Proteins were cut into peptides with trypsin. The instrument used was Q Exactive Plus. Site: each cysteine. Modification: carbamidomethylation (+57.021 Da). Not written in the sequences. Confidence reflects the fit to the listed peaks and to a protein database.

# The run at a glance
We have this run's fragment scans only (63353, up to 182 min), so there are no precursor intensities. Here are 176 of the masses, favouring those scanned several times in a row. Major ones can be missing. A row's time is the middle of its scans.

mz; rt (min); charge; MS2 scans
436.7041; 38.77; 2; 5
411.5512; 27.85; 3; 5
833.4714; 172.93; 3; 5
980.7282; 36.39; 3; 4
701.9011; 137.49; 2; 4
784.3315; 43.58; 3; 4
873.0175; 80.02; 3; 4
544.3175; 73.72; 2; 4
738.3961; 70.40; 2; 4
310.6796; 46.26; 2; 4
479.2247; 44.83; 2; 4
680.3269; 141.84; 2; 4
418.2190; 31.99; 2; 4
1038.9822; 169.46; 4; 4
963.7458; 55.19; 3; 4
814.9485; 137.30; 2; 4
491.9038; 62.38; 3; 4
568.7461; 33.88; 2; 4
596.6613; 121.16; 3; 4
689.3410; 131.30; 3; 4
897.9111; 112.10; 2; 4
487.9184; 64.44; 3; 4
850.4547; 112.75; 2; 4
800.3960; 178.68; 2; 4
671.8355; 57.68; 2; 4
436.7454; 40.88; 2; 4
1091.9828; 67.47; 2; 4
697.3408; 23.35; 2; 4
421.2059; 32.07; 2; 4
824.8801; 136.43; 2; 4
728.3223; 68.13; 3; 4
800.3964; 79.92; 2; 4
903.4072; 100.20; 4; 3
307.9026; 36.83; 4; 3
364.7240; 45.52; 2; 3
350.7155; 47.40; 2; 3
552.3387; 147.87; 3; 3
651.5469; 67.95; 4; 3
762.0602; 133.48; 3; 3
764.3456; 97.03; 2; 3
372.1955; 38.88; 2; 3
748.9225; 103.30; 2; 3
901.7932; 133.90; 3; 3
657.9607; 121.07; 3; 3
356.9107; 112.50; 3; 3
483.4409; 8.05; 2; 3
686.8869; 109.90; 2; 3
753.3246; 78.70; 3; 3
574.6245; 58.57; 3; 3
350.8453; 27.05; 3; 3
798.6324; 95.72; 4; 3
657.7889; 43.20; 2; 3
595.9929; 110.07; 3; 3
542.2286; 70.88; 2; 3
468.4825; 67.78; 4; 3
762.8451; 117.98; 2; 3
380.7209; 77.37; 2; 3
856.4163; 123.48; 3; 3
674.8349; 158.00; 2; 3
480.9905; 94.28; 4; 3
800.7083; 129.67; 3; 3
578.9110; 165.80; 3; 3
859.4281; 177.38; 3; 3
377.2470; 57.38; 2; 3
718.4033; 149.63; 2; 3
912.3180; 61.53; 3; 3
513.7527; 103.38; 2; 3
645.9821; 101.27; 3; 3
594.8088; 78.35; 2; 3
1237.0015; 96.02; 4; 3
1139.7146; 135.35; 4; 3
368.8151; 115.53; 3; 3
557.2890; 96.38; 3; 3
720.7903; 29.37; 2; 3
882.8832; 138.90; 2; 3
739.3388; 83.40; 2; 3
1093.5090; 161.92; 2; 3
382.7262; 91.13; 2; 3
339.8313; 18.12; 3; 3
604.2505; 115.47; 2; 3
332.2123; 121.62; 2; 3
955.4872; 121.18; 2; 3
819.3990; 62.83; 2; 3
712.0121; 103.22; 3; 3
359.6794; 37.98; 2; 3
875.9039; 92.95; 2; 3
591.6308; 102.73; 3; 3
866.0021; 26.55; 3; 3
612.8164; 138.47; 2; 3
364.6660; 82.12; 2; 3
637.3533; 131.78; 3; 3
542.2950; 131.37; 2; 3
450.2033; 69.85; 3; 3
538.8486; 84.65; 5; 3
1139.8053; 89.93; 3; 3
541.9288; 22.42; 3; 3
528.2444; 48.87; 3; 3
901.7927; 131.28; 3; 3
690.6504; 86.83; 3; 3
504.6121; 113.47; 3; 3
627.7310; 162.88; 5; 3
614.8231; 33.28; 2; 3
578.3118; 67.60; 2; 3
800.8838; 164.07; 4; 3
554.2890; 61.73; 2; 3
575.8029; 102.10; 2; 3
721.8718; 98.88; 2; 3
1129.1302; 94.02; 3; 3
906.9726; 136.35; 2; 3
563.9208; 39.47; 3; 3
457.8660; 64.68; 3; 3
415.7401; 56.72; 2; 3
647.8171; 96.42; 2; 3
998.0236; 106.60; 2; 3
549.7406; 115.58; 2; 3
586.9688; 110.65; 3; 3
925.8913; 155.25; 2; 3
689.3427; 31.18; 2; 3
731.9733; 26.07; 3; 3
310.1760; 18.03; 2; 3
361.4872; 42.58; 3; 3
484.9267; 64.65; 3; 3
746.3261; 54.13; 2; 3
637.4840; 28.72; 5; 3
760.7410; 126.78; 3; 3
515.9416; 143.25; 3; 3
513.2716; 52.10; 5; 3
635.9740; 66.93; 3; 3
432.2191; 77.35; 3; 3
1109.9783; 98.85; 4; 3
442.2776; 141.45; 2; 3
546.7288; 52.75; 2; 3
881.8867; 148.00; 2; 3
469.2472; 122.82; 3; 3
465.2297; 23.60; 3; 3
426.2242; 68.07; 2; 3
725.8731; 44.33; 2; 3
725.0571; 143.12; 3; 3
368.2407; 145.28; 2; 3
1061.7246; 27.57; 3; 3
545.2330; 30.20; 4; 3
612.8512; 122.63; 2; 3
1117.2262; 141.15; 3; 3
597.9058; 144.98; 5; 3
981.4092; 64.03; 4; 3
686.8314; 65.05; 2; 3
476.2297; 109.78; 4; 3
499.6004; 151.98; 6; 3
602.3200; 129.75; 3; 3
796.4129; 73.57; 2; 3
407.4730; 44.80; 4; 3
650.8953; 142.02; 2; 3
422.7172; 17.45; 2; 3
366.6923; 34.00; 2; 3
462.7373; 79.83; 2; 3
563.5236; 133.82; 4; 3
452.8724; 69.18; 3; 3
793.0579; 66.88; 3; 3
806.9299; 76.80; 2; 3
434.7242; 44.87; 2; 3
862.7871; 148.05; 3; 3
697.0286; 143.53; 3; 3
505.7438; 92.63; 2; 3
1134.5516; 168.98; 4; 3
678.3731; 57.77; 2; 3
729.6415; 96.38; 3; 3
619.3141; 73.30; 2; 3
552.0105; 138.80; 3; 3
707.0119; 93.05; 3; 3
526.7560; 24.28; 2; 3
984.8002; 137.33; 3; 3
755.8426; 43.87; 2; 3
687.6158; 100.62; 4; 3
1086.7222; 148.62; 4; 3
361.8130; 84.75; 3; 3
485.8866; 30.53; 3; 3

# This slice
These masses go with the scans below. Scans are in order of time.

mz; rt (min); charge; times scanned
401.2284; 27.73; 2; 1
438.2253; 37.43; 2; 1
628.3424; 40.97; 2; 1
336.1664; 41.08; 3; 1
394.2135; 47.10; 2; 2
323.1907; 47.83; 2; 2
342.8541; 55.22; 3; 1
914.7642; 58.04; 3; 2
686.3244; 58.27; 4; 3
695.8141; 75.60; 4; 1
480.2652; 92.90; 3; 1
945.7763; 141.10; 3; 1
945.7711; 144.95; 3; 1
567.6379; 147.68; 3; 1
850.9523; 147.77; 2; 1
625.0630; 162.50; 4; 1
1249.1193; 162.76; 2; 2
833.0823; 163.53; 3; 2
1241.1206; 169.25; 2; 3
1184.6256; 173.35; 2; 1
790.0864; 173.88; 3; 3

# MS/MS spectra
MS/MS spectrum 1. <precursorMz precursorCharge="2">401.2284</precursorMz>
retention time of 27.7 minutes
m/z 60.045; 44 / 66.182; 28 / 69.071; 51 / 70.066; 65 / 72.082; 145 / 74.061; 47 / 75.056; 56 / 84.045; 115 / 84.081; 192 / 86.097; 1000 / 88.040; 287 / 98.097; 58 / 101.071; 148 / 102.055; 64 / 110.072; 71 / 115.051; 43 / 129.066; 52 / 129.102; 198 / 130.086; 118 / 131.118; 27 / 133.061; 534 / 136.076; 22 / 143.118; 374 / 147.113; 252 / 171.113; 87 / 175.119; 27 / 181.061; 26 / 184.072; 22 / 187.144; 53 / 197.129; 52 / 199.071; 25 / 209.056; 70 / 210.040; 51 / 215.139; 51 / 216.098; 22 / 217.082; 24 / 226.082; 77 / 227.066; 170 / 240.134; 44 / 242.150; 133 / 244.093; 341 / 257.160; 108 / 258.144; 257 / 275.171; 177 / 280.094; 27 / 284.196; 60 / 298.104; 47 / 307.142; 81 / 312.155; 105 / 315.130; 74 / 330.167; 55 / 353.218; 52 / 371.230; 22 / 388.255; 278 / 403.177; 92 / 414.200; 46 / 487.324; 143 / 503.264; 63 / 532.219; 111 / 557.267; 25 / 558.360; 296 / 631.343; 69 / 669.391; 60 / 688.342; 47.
ID: DQAVLQK
How sure: 0.99
Peak identities: 72.082 is immonium V, 84.045 is immonium Q-NH3, 84.081 is immonium K-NH3, 86.097 is immonium L/I, 88.040 is a1, 101.071 is immonium Q, 129.102 is y1-H2O, 130.086 is y1-NH3, 143.118 is AV-CO internal, 147.113 is y1, 171.113 is AV internal, 216.098 is a2, 226.082 is b2-H2O, 227.066 is b2-NH3, 242.150 is LQ internal, 244.093 is b2, 257.160 is y2-H2O, 258.144 is y2-NH3, 275.171 is y2, 284.196 is AVL internal, 298.104 is b3-NH3, 315.130 is b3, 371.230 is y3-NH3, 388.255 is y3, 414.200 is b4, 487.324 is y4, 558.360 is y5, 669.391 is y6-NH3

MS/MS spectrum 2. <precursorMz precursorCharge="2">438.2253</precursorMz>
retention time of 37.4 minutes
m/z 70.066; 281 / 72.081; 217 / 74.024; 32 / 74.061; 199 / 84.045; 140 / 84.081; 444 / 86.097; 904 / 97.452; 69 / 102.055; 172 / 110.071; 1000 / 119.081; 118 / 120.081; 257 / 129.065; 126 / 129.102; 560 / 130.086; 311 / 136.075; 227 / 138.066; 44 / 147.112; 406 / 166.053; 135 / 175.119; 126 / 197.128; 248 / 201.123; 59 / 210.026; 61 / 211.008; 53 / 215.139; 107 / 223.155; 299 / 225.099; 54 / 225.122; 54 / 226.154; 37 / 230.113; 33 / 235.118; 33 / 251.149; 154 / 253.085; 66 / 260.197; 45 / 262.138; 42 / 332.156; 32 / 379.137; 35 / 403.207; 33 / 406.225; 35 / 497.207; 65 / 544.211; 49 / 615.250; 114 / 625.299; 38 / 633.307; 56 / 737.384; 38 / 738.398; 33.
ID: HIKPFSM[+15.9949]
How sure: 0.75
Peak identities: 70.066 is immonium P, 84.081 is immonium K-NH3, 86.097 is immonium L/I, 102.055 is y1-CH4SO, 110.071 is immonium H, 120.081 is immonium F, 166.053 is y1, 223.155 is a2, 226.154 is KP internal, 251.149 is b2, 253.085 is y2, 406.225 is precursor-CH4SO(2+), 497.207 is y4, 625.299 is y5

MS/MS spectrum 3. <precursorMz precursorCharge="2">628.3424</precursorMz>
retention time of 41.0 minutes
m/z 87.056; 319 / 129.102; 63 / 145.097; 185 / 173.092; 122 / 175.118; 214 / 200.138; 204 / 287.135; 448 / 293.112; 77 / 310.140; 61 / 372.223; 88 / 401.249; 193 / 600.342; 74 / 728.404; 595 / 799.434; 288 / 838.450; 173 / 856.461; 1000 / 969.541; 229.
ID: TANLGAGSAQPLR
How sure: 0.99
Peak identities: 87.056 is immonium N, 145.097 is a2, 173.092 is b2, 175.118 is y1, 287.135 is b3, 728.404 is y7, 799.434 is y8, 838.450 is y9-H2O, 856.461 is y9, 969.541 is y10

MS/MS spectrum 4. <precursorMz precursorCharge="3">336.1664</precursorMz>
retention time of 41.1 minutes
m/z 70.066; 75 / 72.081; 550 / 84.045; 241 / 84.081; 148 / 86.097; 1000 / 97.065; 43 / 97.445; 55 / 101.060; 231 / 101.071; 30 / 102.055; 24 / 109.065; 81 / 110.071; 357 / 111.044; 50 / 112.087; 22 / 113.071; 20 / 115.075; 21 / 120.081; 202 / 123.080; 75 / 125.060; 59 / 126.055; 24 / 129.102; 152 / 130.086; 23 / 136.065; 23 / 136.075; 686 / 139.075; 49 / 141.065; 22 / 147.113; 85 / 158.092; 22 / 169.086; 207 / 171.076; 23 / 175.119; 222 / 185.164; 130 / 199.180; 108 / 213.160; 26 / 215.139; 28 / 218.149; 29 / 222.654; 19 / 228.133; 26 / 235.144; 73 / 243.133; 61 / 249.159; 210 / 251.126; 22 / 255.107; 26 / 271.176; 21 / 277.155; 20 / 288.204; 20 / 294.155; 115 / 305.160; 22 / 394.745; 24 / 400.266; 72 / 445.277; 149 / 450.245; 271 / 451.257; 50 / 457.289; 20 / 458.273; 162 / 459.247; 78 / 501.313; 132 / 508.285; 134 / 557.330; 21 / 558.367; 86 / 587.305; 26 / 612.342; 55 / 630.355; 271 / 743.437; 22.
ID: QGSFHGAFR
How sure: 0.50
Peak identities: 84.045 is immonium Q-NH3, 101.071 is a1, 110.071 is immonium H, 112.087 is immonium R-NH3, 120.081 is immonium F, 158.092 is a2, 175.119 is y1, 255.107 is b3-H2O, 294.155 is y5(2+), 305.160 is y2-NH3, 450.245 is y4, 587.305 is y5

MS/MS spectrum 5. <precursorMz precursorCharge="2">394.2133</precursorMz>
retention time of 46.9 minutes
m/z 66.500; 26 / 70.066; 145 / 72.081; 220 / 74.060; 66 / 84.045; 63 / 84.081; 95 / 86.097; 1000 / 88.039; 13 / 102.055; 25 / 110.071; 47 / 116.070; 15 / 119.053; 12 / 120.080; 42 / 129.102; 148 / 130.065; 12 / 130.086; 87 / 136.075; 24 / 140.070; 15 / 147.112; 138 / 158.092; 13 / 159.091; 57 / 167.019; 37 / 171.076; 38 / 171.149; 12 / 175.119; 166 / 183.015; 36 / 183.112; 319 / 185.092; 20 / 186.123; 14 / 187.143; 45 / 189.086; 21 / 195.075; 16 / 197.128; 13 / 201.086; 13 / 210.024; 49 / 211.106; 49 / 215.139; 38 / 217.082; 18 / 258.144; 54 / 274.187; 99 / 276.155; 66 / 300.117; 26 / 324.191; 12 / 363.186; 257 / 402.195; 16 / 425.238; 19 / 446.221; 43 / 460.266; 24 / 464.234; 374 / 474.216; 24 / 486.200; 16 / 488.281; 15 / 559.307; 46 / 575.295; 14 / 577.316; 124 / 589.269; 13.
ID: [-17.0265]-QVLTSEK
How sure: 0.99
Peak identities: 72.081 is immonium V, 74.060 is immonium T, 84.045 is a1, 84.081 is immonium K-NH3, 86.097 is immonium L/I, 102.055 is immonium E, 129.102 is y1-H2O, 130.086 is y1-NH3, 147.112 is y1, 171.076 is TS-H2O internal, 183.112 is a2, 187.143 is LT-CO internal, 189.086 is TS internal, 197.128 is LT-H2O internal, 211.106 is b2, 215.139 is LT internal, 217.082 is SE internal, 258.144 is y2-H2O, 276.155 is y2, 324.191 is b3, 363.186 is y3, 425.238 is b4, 446.221 is y4-H2O, 464.234 is y4, 559.307 is y5-H2O, 577.316 is y5

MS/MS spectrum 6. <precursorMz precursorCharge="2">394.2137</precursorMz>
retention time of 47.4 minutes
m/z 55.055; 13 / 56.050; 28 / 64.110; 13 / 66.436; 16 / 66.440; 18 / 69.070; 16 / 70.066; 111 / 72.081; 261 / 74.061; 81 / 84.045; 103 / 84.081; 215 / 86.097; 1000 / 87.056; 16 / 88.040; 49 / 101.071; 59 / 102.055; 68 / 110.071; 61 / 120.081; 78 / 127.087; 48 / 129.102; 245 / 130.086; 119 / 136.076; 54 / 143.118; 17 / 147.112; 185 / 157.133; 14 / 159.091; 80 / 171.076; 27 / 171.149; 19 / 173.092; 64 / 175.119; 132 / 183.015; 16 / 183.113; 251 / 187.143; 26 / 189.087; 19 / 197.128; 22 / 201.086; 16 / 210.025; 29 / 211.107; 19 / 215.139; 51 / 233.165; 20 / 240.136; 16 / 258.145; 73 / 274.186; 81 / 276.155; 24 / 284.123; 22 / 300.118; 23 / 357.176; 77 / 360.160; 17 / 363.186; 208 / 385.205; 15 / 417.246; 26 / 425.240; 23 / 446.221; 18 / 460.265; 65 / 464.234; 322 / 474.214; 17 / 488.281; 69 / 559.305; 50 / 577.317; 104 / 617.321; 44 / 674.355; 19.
Same precursor as scan 5. The peaks in common include that scan's b2, b4, y1, y2, y3, y4 and y5.
ID: [-17.0265]-QVLTSEK
How sure: 0.99
Peak identities: 72.081 is immonium V, 74.061 is immonium T, 84.045 is a1, 84.081 is immonium K-NH3, 86.097 is immonium L/I, 101.071 is immonium Q, 102.055 is immonium E, 129.102 is y1-H2O, 130.086 is y1-NH3, 147.112 is y1, 171.076 is TS-H2O internal, 183.113 is a2, 187.143 is LT-CO internal, 189.087 is TS internal, 197.128 is LT-H2O internal, 211.107 is b2, 215.139 is LT internal, 258.145 is y2-H2O, 276.155 is y2, 363.186 is y3, 385.205 is precursor-H2O(2+), 425.240 is b4, 446.221 is y4-H2O, 464.234 is y4, 559.305 is y5-H2O, 577.317 is y5

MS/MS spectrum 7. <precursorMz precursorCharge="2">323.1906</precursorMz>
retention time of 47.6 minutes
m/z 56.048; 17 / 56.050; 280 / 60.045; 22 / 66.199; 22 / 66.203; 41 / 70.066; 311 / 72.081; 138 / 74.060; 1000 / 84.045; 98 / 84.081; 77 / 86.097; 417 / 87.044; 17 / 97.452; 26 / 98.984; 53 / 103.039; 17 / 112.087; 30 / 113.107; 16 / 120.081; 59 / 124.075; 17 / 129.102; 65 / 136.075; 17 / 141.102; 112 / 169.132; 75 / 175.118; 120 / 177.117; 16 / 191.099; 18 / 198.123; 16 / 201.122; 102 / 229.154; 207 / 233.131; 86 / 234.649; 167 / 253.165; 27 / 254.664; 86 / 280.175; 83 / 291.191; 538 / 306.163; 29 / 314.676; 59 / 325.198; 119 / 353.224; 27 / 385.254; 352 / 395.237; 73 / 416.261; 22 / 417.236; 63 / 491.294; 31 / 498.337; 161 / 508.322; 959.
ID: not identified

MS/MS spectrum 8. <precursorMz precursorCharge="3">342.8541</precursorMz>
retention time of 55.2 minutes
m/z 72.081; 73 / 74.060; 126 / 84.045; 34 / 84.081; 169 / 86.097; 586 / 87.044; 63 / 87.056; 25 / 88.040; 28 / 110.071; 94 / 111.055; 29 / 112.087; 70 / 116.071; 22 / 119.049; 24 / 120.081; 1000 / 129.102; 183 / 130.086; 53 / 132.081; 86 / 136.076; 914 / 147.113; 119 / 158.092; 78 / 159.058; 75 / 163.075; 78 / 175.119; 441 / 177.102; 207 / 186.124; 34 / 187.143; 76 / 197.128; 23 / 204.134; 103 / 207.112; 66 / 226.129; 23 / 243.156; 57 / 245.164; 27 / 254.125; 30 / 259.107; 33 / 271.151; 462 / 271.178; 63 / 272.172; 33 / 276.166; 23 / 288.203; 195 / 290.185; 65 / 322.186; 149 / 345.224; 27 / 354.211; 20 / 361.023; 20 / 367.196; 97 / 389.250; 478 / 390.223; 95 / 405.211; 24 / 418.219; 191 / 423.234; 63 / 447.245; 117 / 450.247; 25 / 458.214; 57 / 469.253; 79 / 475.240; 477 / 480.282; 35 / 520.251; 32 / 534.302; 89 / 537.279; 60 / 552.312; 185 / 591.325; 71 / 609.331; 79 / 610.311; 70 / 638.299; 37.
ID: RNFGYTLR
How sure: 0.99
Peak identities: 74.060 is immonium T, 86.097 is immonium L/I, 87.056 is immonium N, 112.087 is immonium R-NH3, 120.081 is immonium F, 136.076 is immonium Y, 158.092 is y1-NH3, 175.119 is y1, 186.124 is y3-H2O(2+), 243.156 is a2, 254.125 is b2-NH3, 271.151 is b2, 271.178 is y2-NH3, 288.203 is y2, 389.250 is y3, 390.223 is a3, 418.219 is b3, 447.245 is a4, 458.214 is b4-NH3, 475.240 is b4, 534.302 is y4-H2O, 552.312 is y4, 591.325 is y5-H2O, 609.331 is y5, 610.311 is a5, 638.299 is b5

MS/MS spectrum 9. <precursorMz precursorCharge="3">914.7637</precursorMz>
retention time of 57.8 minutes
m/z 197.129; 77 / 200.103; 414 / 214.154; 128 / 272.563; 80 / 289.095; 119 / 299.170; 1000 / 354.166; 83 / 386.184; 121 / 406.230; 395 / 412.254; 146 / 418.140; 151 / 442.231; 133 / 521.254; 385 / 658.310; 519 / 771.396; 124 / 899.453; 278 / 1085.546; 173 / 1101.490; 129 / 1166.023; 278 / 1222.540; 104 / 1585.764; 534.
ID: VAQLEAQCQEPCKDSVQIHDTTGK
How sure: 0.90
Peak identities: 200.103 is AQ internal, 289.095 is QC internal, 299.170 is b3, 386.184 is PCK internal, 406.230 is y4, 412.254 is b4, 418.140 is CQE internal, 521.254 is y5, 658.310 is y6, 771.396 is y7, 899.453 is y8, 1085.546 is y10, 1101.490 is y19(2+), 1166.023 is y20(2+), 1222.540 is y21(2+), 1585.764 is y14

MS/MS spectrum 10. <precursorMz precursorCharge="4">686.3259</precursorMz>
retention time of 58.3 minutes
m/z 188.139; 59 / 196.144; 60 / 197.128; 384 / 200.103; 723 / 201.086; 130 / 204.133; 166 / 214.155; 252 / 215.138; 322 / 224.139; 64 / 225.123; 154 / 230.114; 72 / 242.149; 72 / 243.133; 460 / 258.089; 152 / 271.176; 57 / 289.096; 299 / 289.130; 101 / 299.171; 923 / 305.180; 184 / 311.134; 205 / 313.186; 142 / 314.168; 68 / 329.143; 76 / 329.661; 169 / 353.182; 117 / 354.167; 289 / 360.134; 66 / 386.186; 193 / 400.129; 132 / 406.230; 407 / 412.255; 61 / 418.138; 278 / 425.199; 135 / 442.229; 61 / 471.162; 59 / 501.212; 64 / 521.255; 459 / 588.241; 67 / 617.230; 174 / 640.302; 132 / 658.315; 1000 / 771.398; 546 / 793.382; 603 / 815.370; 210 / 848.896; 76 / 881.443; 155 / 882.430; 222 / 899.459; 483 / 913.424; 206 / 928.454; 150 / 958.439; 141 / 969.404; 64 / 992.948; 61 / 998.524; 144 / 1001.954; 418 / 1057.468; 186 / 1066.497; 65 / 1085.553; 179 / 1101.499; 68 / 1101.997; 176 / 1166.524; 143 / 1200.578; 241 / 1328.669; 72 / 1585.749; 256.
Same neutral mass as scan 9, at another charge and at about the same time. The peaks in common include that scan's y4, y5, y6, y7, y8, y10, y14 and y19(2+).
ID: VAQLEAQCQEPCKDSVQIHDTTGK
How sure: 0.99
Peak identities: 200.103 is AQ internal, 201.086 is EA internal, 204.133 is y2, 214.155 is QL-CO internal, 215.138 is LE-CO internal, 225.123 is LE-H2O internal, 242.149 is QL internal, 243.133 is LE internal, 258.089 is PC internal, 271.176 is a3, 289.096 is QC internal, 289.130 is CK internal, 299.171 is b3, 305.180 is y3, 311.134 is EAQ-H2O internal, 313.186 is AQL internal, 314.168 is LEA internal, 329.143 is EAQ internal, 329.661 is y6(2+), 360.134 is AQC internal, 386.186 is PCK internal, 400.129 is CQE-H2O internal, 406.230 is y4, 412.255 is b4, 418.138 is CQE internal, 442.229 is AQLE internal, 501.212 is PCKD internal, 521.255 is y5, 588.241 is PCKDS internal, 640.302 is y6-H2O, 658.315 is y6, 771.398 is y7, 793.382 is y14(2+), 815.370 is y21(3+), 848.896 is y15-H2O(2+), 881.443 is y8-H2O, 899.459 is y8, 913.424 is b16-H2O(2+), 992.948 is y17-H2O(2+), 998.524 is y9, 1001.954 is y17(2+), 1057.468 is y18-NH3(2+), 1085.553 is y10, 1101.499 is y19(2+), 1101.997 is y19(2+)+i, 1200.578 is y11, 1328.669 is y12, 1585.749 is y14

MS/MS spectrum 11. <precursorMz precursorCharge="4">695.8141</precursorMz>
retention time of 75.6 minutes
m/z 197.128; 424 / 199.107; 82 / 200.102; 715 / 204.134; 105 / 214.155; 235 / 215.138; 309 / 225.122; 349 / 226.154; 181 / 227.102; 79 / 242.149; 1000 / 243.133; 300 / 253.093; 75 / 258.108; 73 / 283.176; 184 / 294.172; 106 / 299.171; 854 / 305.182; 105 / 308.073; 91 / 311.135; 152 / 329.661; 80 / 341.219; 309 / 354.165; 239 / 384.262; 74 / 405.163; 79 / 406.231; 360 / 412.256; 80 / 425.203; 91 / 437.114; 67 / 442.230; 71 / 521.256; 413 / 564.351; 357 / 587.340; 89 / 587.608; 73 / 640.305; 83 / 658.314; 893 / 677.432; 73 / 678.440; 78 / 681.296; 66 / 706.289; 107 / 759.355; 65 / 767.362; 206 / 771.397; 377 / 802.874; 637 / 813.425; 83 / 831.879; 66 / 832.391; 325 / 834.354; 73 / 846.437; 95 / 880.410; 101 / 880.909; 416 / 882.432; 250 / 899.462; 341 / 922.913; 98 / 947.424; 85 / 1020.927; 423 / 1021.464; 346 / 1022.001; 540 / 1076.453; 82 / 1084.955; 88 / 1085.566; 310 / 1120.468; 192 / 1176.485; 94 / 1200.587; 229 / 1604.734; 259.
Compared with scan 10, this peptide measures about 37.95 Da heavier. The peaks in common include scan 10's y4, y5, y6, y6(2+), y7, y8, y10 and y11. Shifted by that mass, divided by the ion's charge: that scan's y17(2+) to 1020.927, y19(2+) to 1120.468.
ID: VAQLEAQCQEPCKDSVQIHDTTGK, carrying a potassium ion in place of a proton (+37.956 Da) at an undetermined site
How sure: 0.90
Peak identities: 204.134 is y2, 299.171 is b3, 305.182 is y3, 329.661 is y6(2+), 341.219 is VQI internal, 384.262 is a4, 406.231 is y4, 412.256 is b4, 442.230 is AQLE internal, 521.256 is y5, 640.305 is y6-H2O, 658.314 is y6, 771.397 is y7, 882.432 is y8-NH3, 899.462 is y8, 1020.927 is y17(2+), 1076.453 is y18-NH3(2+), 1084.955 is y18(2+), 1085.566 is y10, 1120.468 is y19(2+), 1176.485 is y20-NH3(2+), 1200.587 is y11

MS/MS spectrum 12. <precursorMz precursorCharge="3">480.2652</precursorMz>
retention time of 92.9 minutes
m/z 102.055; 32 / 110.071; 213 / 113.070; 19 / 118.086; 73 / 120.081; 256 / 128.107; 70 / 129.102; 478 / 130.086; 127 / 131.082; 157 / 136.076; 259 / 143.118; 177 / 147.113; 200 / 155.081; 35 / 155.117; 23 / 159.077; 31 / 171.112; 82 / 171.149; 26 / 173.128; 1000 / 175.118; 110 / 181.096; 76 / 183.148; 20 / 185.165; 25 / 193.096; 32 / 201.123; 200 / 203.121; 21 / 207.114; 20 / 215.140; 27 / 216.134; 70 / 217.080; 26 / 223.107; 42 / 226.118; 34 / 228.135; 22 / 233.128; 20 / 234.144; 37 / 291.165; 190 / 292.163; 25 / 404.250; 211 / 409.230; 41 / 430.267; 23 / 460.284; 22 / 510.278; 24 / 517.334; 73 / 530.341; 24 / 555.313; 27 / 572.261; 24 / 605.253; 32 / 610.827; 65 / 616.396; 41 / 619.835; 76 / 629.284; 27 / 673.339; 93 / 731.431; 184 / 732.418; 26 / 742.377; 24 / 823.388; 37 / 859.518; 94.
ID: SIESYKDVILGSK
How sure: 0.99
Peak identities: 102.055 is immonium E, 129.102 is y1-H2O, 130.086 is y1-NH3, 136.076 is immonium Y, 143.118 is LG-CO internal, 147.113 is y1, 171.112 is LG internal, 173.128 is a2, 201.123 is b2, 216.134 is y2-H2O, 217.080 is ES internal, 234.144 is y2, 291.165 is y3, 292.163 is YK internal, 404.250 is y4, 430.267 is y8(2+), 517.334 is y5, 555.313 is y10(2+), 610.827 is y11-H2O(2+), 616.396 is y6, 619.835 is y11(2+), 731.431 is y7, 823.388 is b7, 859.518 is y8

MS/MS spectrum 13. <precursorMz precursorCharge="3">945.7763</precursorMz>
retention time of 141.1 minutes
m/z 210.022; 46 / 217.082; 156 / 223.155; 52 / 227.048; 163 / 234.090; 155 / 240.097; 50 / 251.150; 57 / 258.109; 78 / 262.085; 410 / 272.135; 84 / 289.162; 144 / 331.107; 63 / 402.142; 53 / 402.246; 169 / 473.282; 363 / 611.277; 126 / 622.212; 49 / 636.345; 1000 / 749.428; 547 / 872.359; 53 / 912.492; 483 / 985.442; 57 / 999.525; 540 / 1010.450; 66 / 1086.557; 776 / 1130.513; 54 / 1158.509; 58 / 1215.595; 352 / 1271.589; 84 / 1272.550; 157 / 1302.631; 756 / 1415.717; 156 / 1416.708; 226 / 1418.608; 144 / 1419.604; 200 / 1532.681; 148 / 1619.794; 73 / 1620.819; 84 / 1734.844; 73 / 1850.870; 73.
ID: TCSASDIHIDNGFLSESSYIYALNR at M+2
How sure: 0.85
Other possibilities: TCSASDIHIDN[+0.9840]GFLSESSYIYALNR at M+1 0.10
Peak identities for the first candidate: 217.082 is SE internal, 223.155 is IH-CO internal, 234.090 is a2, 251.150 is IH internal, 262.085 is b2, 272.135 is y2-NH3, 289.162 is y2, 331.107 is b3-H2O, 402.142 is b4-H2O, 402.246 is y3, 473.282 is y4, 622.212 is b6, 636.345 is y5, 749.428 is y6, 872.359 is b8, 912.492 is y7, 985.442 is b9, 999.525 is y8, 1086.557 is y9, 1215.595 is y10, 1302.631 is y11, 1415.717 is y12, 1416.708 is y12+i, 1418.608 is b13, 1419.604 is b13+i, 1619.794 is y14

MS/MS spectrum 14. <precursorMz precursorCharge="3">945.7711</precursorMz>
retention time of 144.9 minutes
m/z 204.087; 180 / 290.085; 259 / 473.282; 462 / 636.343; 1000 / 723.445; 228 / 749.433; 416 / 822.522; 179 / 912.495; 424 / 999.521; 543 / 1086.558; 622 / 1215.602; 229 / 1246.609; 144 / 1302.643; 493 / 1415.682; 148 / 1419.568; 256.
ID: TCSASDIHIDN[+0.9840]GFLSESSYIYALNR at M+1
How sure: 0.90
Peak identities: 473.282 is y4, 636.343 is y5, 749.433 is y6, 912.495 is y7, 999.521 is y8, 1086.558 is y9, 1215.602 is y10, 1302.643 is y11, 1419.568 is b13

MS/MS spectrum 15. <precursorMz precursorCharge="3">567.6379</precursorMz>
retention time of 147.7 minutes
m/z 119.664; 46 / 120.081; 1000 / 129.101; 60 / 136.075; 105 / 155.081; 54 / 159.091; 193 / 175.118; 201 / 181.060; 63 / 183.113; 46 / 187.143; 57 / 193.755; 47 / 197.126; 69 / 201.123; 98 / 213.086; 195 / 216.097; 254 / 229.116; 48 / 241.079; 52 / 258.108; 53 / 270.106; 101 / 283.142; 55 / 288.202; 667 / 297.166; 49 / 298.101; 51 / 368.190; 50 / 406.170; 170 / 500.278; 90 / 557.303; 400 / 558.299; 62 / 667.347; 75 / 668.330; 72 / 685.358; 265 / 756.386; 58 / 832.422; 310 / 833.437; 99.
ID: SQLGLQELFQGPDLR
How sure: 0.99
Peak identities: 120.081 is immonium F, 155.081 is GP internal, 175.118 is y1, 201.123 is DL-CO internal, 213.086 is PD internal, 216.097 is b2, 229.116 is DL internal, 258.108 is QE internal, 270.106 is GPD internal, 288.202 is y2, 368.190 is b4-H2O, 500.278 is y4, 557.303 is y5, 667.347 is y6-H2O, 668.330 is y6-NH3, 685.358 is y6, 756.386 is b7, 832.422 is y7

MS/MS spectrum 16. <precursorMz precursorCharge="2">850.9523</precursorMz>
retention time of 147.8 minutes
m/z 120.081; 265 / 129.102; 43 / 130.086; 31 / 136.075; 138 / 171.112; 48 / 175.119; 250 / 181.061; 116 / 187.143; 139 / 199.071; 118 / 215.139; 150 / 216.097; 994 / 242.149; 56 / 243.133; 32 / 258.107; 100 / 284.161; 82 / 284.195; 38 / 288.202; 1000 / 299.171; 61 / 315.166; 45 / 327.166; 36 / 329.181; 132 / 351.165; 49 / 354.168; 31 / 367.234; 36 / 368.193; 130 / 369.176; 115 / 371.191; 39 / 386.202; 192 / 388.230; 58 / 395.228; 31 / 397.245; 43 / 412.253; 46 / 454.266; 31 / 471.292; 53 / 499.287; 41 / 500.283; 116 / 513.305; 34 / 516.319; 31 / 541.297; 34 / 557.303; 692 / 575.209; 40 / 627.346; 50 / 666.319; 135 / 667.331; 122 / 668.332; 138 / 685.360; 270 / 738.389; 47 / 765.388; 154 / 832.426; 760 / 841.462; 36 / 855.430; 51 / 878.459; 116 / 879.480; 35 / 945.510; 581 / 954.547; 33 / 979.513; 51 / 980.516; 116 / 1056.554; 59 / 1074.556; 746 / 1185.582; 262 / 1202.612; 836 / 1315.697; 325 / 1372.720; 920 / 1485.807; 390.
The same neutral mass as scan 15, in a different charge state and at about the same time. Shared peaks include that scan's b2, y1, y2, y4, y5, y6 and y7.
ID: SQLGLQELFQGPDLR
How sure: 0.99
Peak identities: 120.081 is immonium F, 171.112 is LG internal, 175.119 is y1, 199.071 is b2-NH3, 215.139 is EL-CO internal, 216.097 is b2, 242.149 is QL internal, 243.133 is EL internal, 258.107 is QE internal, 284.195 is LGL internal, 288.202 is y2, 299.171 is QLG internal, 329.181 is b3, 368.193 is b4-H2O, 369.176 is b4-NH3, 371.191 is LQE internal, 386.202 is b4, 412.253 is QLGL internal, 471.292 is a5, 499.287 is b5, 500.283 is y4, 557.303 is y5, 627.346 is b6, 668.332 is y6-NH3, 685.360 is y6, 832.426 is y7, 945.510 is y8, 1056.554 is y9-H2O, 1074.556 is y9, 1185.582 is y10-NH3, 1202.612 is y10, 1315.697 is y11, 1372.720 is y12, 1485.807 is y13

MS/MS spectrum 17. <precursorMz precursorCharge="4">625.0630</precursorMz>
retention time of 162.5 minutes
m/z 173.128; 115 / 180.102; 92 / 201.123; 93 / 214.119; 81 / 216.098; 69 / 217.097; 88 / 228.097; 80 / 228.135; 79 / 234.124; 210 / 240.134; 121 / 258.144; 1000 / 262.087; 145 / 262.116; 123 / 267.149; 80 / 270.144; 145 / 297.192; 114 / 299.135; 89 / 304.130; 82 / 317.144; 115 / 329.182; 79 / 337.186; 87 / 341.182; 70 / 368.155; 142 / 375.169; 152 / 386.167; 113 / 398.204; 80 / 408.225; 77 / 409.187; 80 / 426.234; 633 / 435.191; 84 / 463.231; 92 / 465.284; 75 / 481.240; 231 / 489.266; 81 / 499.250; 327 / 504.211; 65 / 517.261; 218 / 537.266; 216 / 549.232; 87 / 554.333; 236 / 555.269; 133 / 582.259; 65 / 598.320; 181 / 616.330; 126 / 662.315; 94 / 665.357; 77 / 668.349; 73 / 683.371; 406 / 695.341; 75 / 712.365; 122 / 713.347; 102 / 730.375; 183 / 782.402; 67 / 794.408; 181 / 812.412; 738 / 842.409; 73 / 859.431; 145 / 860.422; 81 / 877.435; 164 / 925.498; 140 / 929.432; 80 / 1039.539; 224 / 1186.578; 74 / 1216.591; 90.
ID: SAGTSLVNFFSSLM[+15.9949]NLEEKPAPAA
How sure: 0.99
Peak identities: 173.128 is SL-CO internal, 201.123 is SL internal, 214.119 is VN internal, 216.098 is b3, 228.135 is NL internal, 234.124 is NF-CO internal, 240.134 is y3-H2O, 258.144 is y3, 262.087 is M[+15.9949]N internal, 262.116 is NF internal, 297.192 is KPA internal, 299.135 is b4-H2O, 317.144 is b4, 329.182 is y4, 337.186 is PAPA internal, 375.169 is LM[+15.9949]N internal, 386.167 is b5-H2O, 409.187 is NFF internal, 426.234 is y5, 435.191 is SSLM[+15.9949] internal, 489.266 is a6, 499.250 is b6-H2O, 504.211 is M[+15.9949]NLE internal, 517.261 is b6, 554.333 is y6, 598.320 is b7-H2O, 616.330 is b7, 665.357 is y7-H2O, 683.371 is y7, 712.365 is b8-H2O, 713.347 is b8-NH3, 730.375 is b8, 794.408 is y8-H2O, 812.412 is y8, 859.431 is b9-H2O, 877.435 is b9, 925.498 is y9, 1039.539 is y10, 1186.578 is y11

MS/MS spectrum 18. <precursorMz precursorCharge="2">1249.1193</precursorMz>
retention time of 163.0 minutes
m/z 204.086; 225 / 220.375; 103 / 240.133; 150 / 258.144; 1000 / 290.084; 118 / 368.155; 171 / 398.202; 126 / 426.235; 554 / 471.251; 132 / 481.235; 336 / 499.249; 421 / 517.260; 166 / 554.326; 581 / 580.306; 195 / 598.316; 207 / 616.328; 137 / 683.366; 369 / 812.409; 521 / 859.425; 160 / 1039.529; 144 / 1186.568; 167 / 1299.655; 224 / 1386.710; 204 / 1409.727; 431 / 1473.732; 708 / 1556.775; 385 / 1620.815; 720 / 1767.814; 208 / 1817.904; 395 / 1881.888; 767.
The same neutral mass as scan 17, at another charge. The peaks in common include that scan's b7, y3, y5, y6, y7, y8, y10 and y11.
ID: SAGTSLVNFFSSLM[+15.9949]NLEEKPAPAA
How sure: 0.99
Peak identities: 240.133 is y3-H2O, 258.144 is y3, 426.235 is y5, 499.249 is b6-H2O, 517.260 is b6, 554.326 is y6, 598.316 is b7-H2O, 616.328 is b7, 683.366 is y7, 812.409 is y8, 859.425 is b9-H2O, 1039.529 is y10, 1186.568 is y11, 1299.655 is y12, 1386.710 is y13, 1409.727 is y14-CH4SO, 1473.732 is y14, 1620.815 is y15, 1817.904 is y17-CH4SO, 1881.888 is y17

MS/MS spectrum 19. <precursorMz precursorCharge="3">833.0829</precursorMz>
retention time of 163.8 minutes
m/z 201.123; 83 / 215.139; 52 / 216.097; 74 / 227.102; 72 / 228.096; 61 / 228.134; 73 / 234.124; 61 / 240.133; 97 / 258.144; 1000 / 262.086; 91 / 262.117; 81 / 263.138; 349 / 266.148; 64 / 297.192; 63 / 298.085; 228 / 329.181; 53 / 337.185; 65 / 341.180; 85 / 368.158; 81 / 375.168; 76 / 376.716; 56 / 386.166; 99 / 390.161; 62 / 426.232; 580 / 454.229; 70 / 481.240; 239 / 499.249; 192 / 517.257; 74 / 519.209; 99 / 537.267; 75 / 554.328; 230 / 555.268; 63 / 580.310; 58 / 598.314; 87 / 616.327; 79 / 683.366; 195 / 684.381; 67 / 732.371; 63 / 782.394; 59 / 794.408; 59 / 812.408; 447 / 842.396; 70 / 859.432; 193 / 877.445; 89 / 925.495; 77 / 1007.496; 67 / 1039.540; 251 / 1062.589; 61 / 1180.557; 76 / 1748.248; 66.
The same neutral mass as scan 18, in a different charge state. The peaks in common include that scan's b6, b7, y3, y5, y6, y7, y8 and y10.
ID: SAGTSLVNFFSSLM[+15.9949]NLEEKPAPAA
How sure: 0.99
Peak identities: 201.123 is SL internal, 216.097 is b3, 228.134 is NL internal, 234.124 is NF-CO internal, 240.133 is y3-H2O, 258.144 is y3, 262.086 is M[+15.9949]N internal, 262.117 is NF internal, 266.148 is PAP internal, 297.192 is KPA internal, 329.181 is y4, 337.185 is PAPA internal, 375.168 is LM[+15.9949]N internal, 386.166 is b5-H2O, 426.232 is y5, 499.249 is b6-H2O, 517.257 is b6, 554.328 is y6, 598.314 is b7-H2O, 616.327 is b7, 683.366 is y7, 794.408 is y8-H2O, 812.408 is y8, 859.432 is b9-H2O, 877.445 is b9, 925.495 is y9, 1039.540 is y10, 1180.557 is b12-H2O

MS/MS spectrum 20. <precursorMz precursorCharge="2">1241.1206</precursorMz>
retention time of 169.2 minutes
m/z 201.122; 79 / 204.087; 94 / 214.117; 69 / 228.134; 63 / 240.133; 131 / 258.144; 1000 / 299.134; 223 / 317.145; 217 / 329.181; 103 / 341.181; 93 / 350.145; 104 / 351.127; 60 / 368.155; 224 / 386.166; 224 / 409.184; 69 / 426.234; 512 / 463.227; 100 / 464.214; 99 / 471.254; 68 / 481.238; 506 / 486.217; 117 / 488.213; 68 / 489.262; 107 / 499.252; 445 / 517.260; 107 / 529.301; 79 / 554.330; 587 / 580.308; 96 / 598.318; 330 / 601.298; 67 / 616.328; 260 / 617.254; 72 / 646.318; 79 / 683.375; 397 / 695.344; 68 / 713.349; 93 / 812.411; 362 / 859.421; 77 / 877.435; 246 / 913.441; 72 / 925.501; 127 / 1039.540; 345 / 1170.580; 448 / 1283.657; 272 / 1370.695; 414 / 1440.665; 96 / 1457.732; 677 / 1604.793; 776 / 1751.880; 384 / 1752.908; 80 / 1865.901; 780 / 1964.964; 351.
Relative to scan 17, the neutral mass is about 16.00 Da lighter. Recurring here: that scan's y3, y4, y5, y6, y7, y8, y9 and y10. Moved by the same mass: scan 17's y11 to 1170.580.
ID: SAGTSLVNFFSSLMNLEEKPAPAA
How sure: 0.99
Peak identities: 201.122 is SL internal, 214.117 is VN internal, 228.134 is NL internal, 240.133 is y3-H2O, 258.144 is y3, 299.134 is b4-H2O, 317.145 is b4, 329.181 is y4, 386.166 is b5-H2O, 409.184 is NFF internal, 426.234 is y5, 486.217 is NLEE internal, 488.213 is MNLE internal, 489.262 is a6, 499.252 is b6-H2O, 517.260 is b6, 554.330 is y6, 598.318 is b7-H2O, 616.328 is b7, 683.375 is y7, 713.349 is b8-NH3, 812.411 is y8, 859.421 is b9-H2O, 877.435 is b9, 925.501 is y9, 1039.540 is y10, 1170.580 is y11, 1283.657 is y12, 1370.695 is y13, 1457.732 is y14, 1604.793 is y15, 1865.901 is y17, 1964.964 is y18

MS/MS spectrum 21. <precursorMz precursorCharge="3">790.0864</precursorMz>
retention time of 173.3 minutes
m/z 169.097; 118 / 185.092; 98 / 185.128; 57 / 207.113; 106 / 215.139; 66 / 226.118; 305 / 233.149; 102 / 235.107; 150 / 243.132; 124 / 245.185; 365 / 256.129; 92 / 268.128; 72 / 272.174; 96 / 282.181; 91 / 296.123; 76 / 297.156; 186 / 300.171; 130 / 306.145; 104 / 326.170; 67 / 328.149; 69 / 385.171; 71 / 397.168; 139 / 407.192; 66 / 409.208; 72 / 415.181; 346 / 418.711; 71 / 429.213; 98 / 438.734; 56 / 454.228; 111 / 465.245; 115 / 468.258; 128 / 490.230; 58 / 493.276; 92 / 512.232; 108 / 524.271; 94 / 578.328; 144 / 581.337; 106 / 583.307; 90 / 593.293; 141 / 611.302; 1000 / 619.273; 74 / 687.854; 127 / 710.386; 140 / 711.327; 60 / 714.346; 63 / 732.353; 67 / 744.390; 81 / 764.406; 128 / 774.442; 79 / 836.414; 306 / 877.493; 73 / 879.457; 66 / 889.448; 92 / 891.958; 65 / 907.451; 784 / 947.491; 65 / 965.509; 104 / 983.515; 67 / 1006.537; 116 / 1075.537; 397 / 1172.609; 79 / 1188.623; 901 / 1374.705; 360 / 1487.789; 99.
ID: SPTEPVPQAPALWIETTAYALL
How sure: 0.99
Peak identities: 169.097 is AP internal, 185.092 is b2, 185.128 is AL internal, 207.113 is AY-CO internal, 215.139 is IE-CO internal, 226.118 is PQ internal, 235.107 is AY internal, 243.132 is IE internal, 245.185 is y2, 268.128 is b3-H2O, 272.174 is LW-CO internal, 282.181 is PAL internal, 297.156 is PQA internal, 300.171 is LW internal, 306.145 is AYA internal, 326.170 is EPV internal, 328.149 is PTE internal, 397.168 is b4-H2O, 407.192 is TAYA internal, 415.181 is b4, 429.213 is WIE internal, 465.245 is PQAPA internal, 468.258 is PALW internal, 493.276 is PVPQA internal, 512.232 is b5, 524.271 is PTEPV internal, 578.328 is PQAPAL internal, 583.307 is a6, 593.293 is b6-H2O, 611.302 is b6, 710.386 is PALWIE internal, 836.414 is b8, 879.457 is a9, 889.448 is b9-H2O, 907.451 is b9, 1075.537 is b11, 1188.623 is b12, 1374.705 is b13, 1487.789 is b14

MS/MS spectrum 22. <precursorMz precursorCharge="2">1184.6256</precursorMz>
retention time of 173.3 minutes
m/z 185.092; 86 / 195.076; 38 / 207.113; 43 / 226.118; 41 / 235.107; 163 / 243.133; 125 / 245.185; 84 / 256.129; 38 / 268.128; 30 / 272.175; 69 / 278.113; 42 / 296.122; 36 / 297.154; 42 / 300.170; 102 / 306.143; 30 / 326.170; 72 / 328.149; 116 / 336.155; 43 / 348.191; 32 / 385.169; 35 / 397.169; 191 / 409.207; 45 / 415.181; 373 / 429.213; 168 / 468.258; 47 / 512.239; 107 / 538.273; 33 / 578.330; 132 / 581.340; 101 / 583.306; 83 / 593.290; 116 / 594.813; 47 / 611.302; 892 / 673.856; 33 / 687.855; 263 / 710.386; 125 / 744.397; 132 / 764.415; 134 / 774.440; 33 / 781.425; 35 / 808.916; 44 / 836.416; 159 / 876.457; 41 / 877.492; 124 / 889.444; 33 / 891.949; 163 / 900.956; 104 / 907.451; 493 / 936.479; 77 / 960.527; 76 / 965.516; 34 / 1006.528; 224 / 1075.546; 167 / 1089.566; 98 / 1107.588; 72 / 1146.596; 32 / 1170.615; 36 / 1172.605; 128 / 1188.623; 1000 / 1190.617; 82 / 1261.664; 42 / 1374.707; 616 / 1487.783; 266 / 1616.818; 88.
Same neutral mass as scan 21, at another charge and at about the same time. Shared peaks include scan 21's b6, b8, b9, b11, b12, b13, b14 and y2.
ID: SPTEPVPQAPALWIETTAYALL
How sure: 0.95
Peak identities: 185.092 is b2, 207.113 is AY-CO internal, 226.118 is PQ internal, 235.107 is AY internal, 243.133 is IE internal, 245.185 is y2, 268.128 is b3-H2O, 272.175 is LW-CO internal, 297.154 is PQA internal, 300.170 is LW internal, 306.143 is AYA internal, 326.170 is EPV internal, 328.149 is PTE internal, 336.155 is TAY internal, 348.191 is YAL internal, 397.169 is b4-H2O, 415.181 is b4, 429.213 is WIE internal, 468.258 is PALW internal, 512.239 is b5, 578.330 is PQAPAL internal, 581.340 is PALWI internal, 583.306 is a6, 593.290 is b6-H2O, 611.302 is b6, 710.386 is PALWIE internal, 836.416 is b8, 889.444 is b9-H2O, 907.451 is b9, 1075.546 is b11, 1170.615 is b12-H2O, 1188.623 is b12, 1374.707 is b13, 1487.783 is b14, 1616.818 is b15

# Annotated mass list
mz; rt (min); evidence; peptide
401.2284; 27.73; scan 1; DQAVLQK
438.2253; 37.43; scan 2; HIKPFSM[+15.9949] (uncertain)
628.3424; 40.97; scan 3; TANLGAGSAQPLR
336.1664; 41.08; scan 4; QGSFHGAFR (only a guess)
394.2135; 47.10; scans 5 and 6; [-17.0265]-QVLTSEK
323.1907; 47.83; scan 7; unlabelled
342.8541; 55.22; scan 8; RNFGYTLR
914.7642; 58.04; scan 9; VAQLEAQCQEPCKDSVQIHDTTGK
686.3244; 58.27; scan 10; VAQLEAQCQEPCKDSVQIHDTTGK
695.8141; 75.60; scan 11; VAQLEAQCQEPCKDSVQIHDTTGK with a potassium ion in place of a proton (+37.956 Da); the site is not settled
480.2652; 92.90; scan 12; SIESYKDVILGSK
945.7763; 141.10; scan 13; TCSASDIHIDNGFLSESSYIYALNR at M+2
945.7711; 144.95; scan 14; TCSASDIHIDN[+0.9840]GFLSESSYIYALNR at M+1
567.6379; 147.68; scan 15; SQLGLQELFQGPDLR
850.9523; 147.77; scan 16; SQLGLQELFQGPDLR
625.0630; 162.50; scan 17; SAGTSLVNFFSSLM[+15.9949]NLEEKPAPAA
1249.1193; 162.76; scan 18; SAGTSLVNFFSSLM[+15.9949]NLEEKPAPAA
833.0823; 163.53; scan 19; SAGTSLVNFFSSLM[+15.9949]NLEEKPAPAA
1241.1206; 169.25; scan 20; SAGTSLVNFFSSLMNLEEKPAPAA
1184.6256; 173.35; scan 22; SPTEPVPQAPALWIETTAYALL
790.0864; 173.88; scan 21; SPTEPVPQAPALWIETTAYALL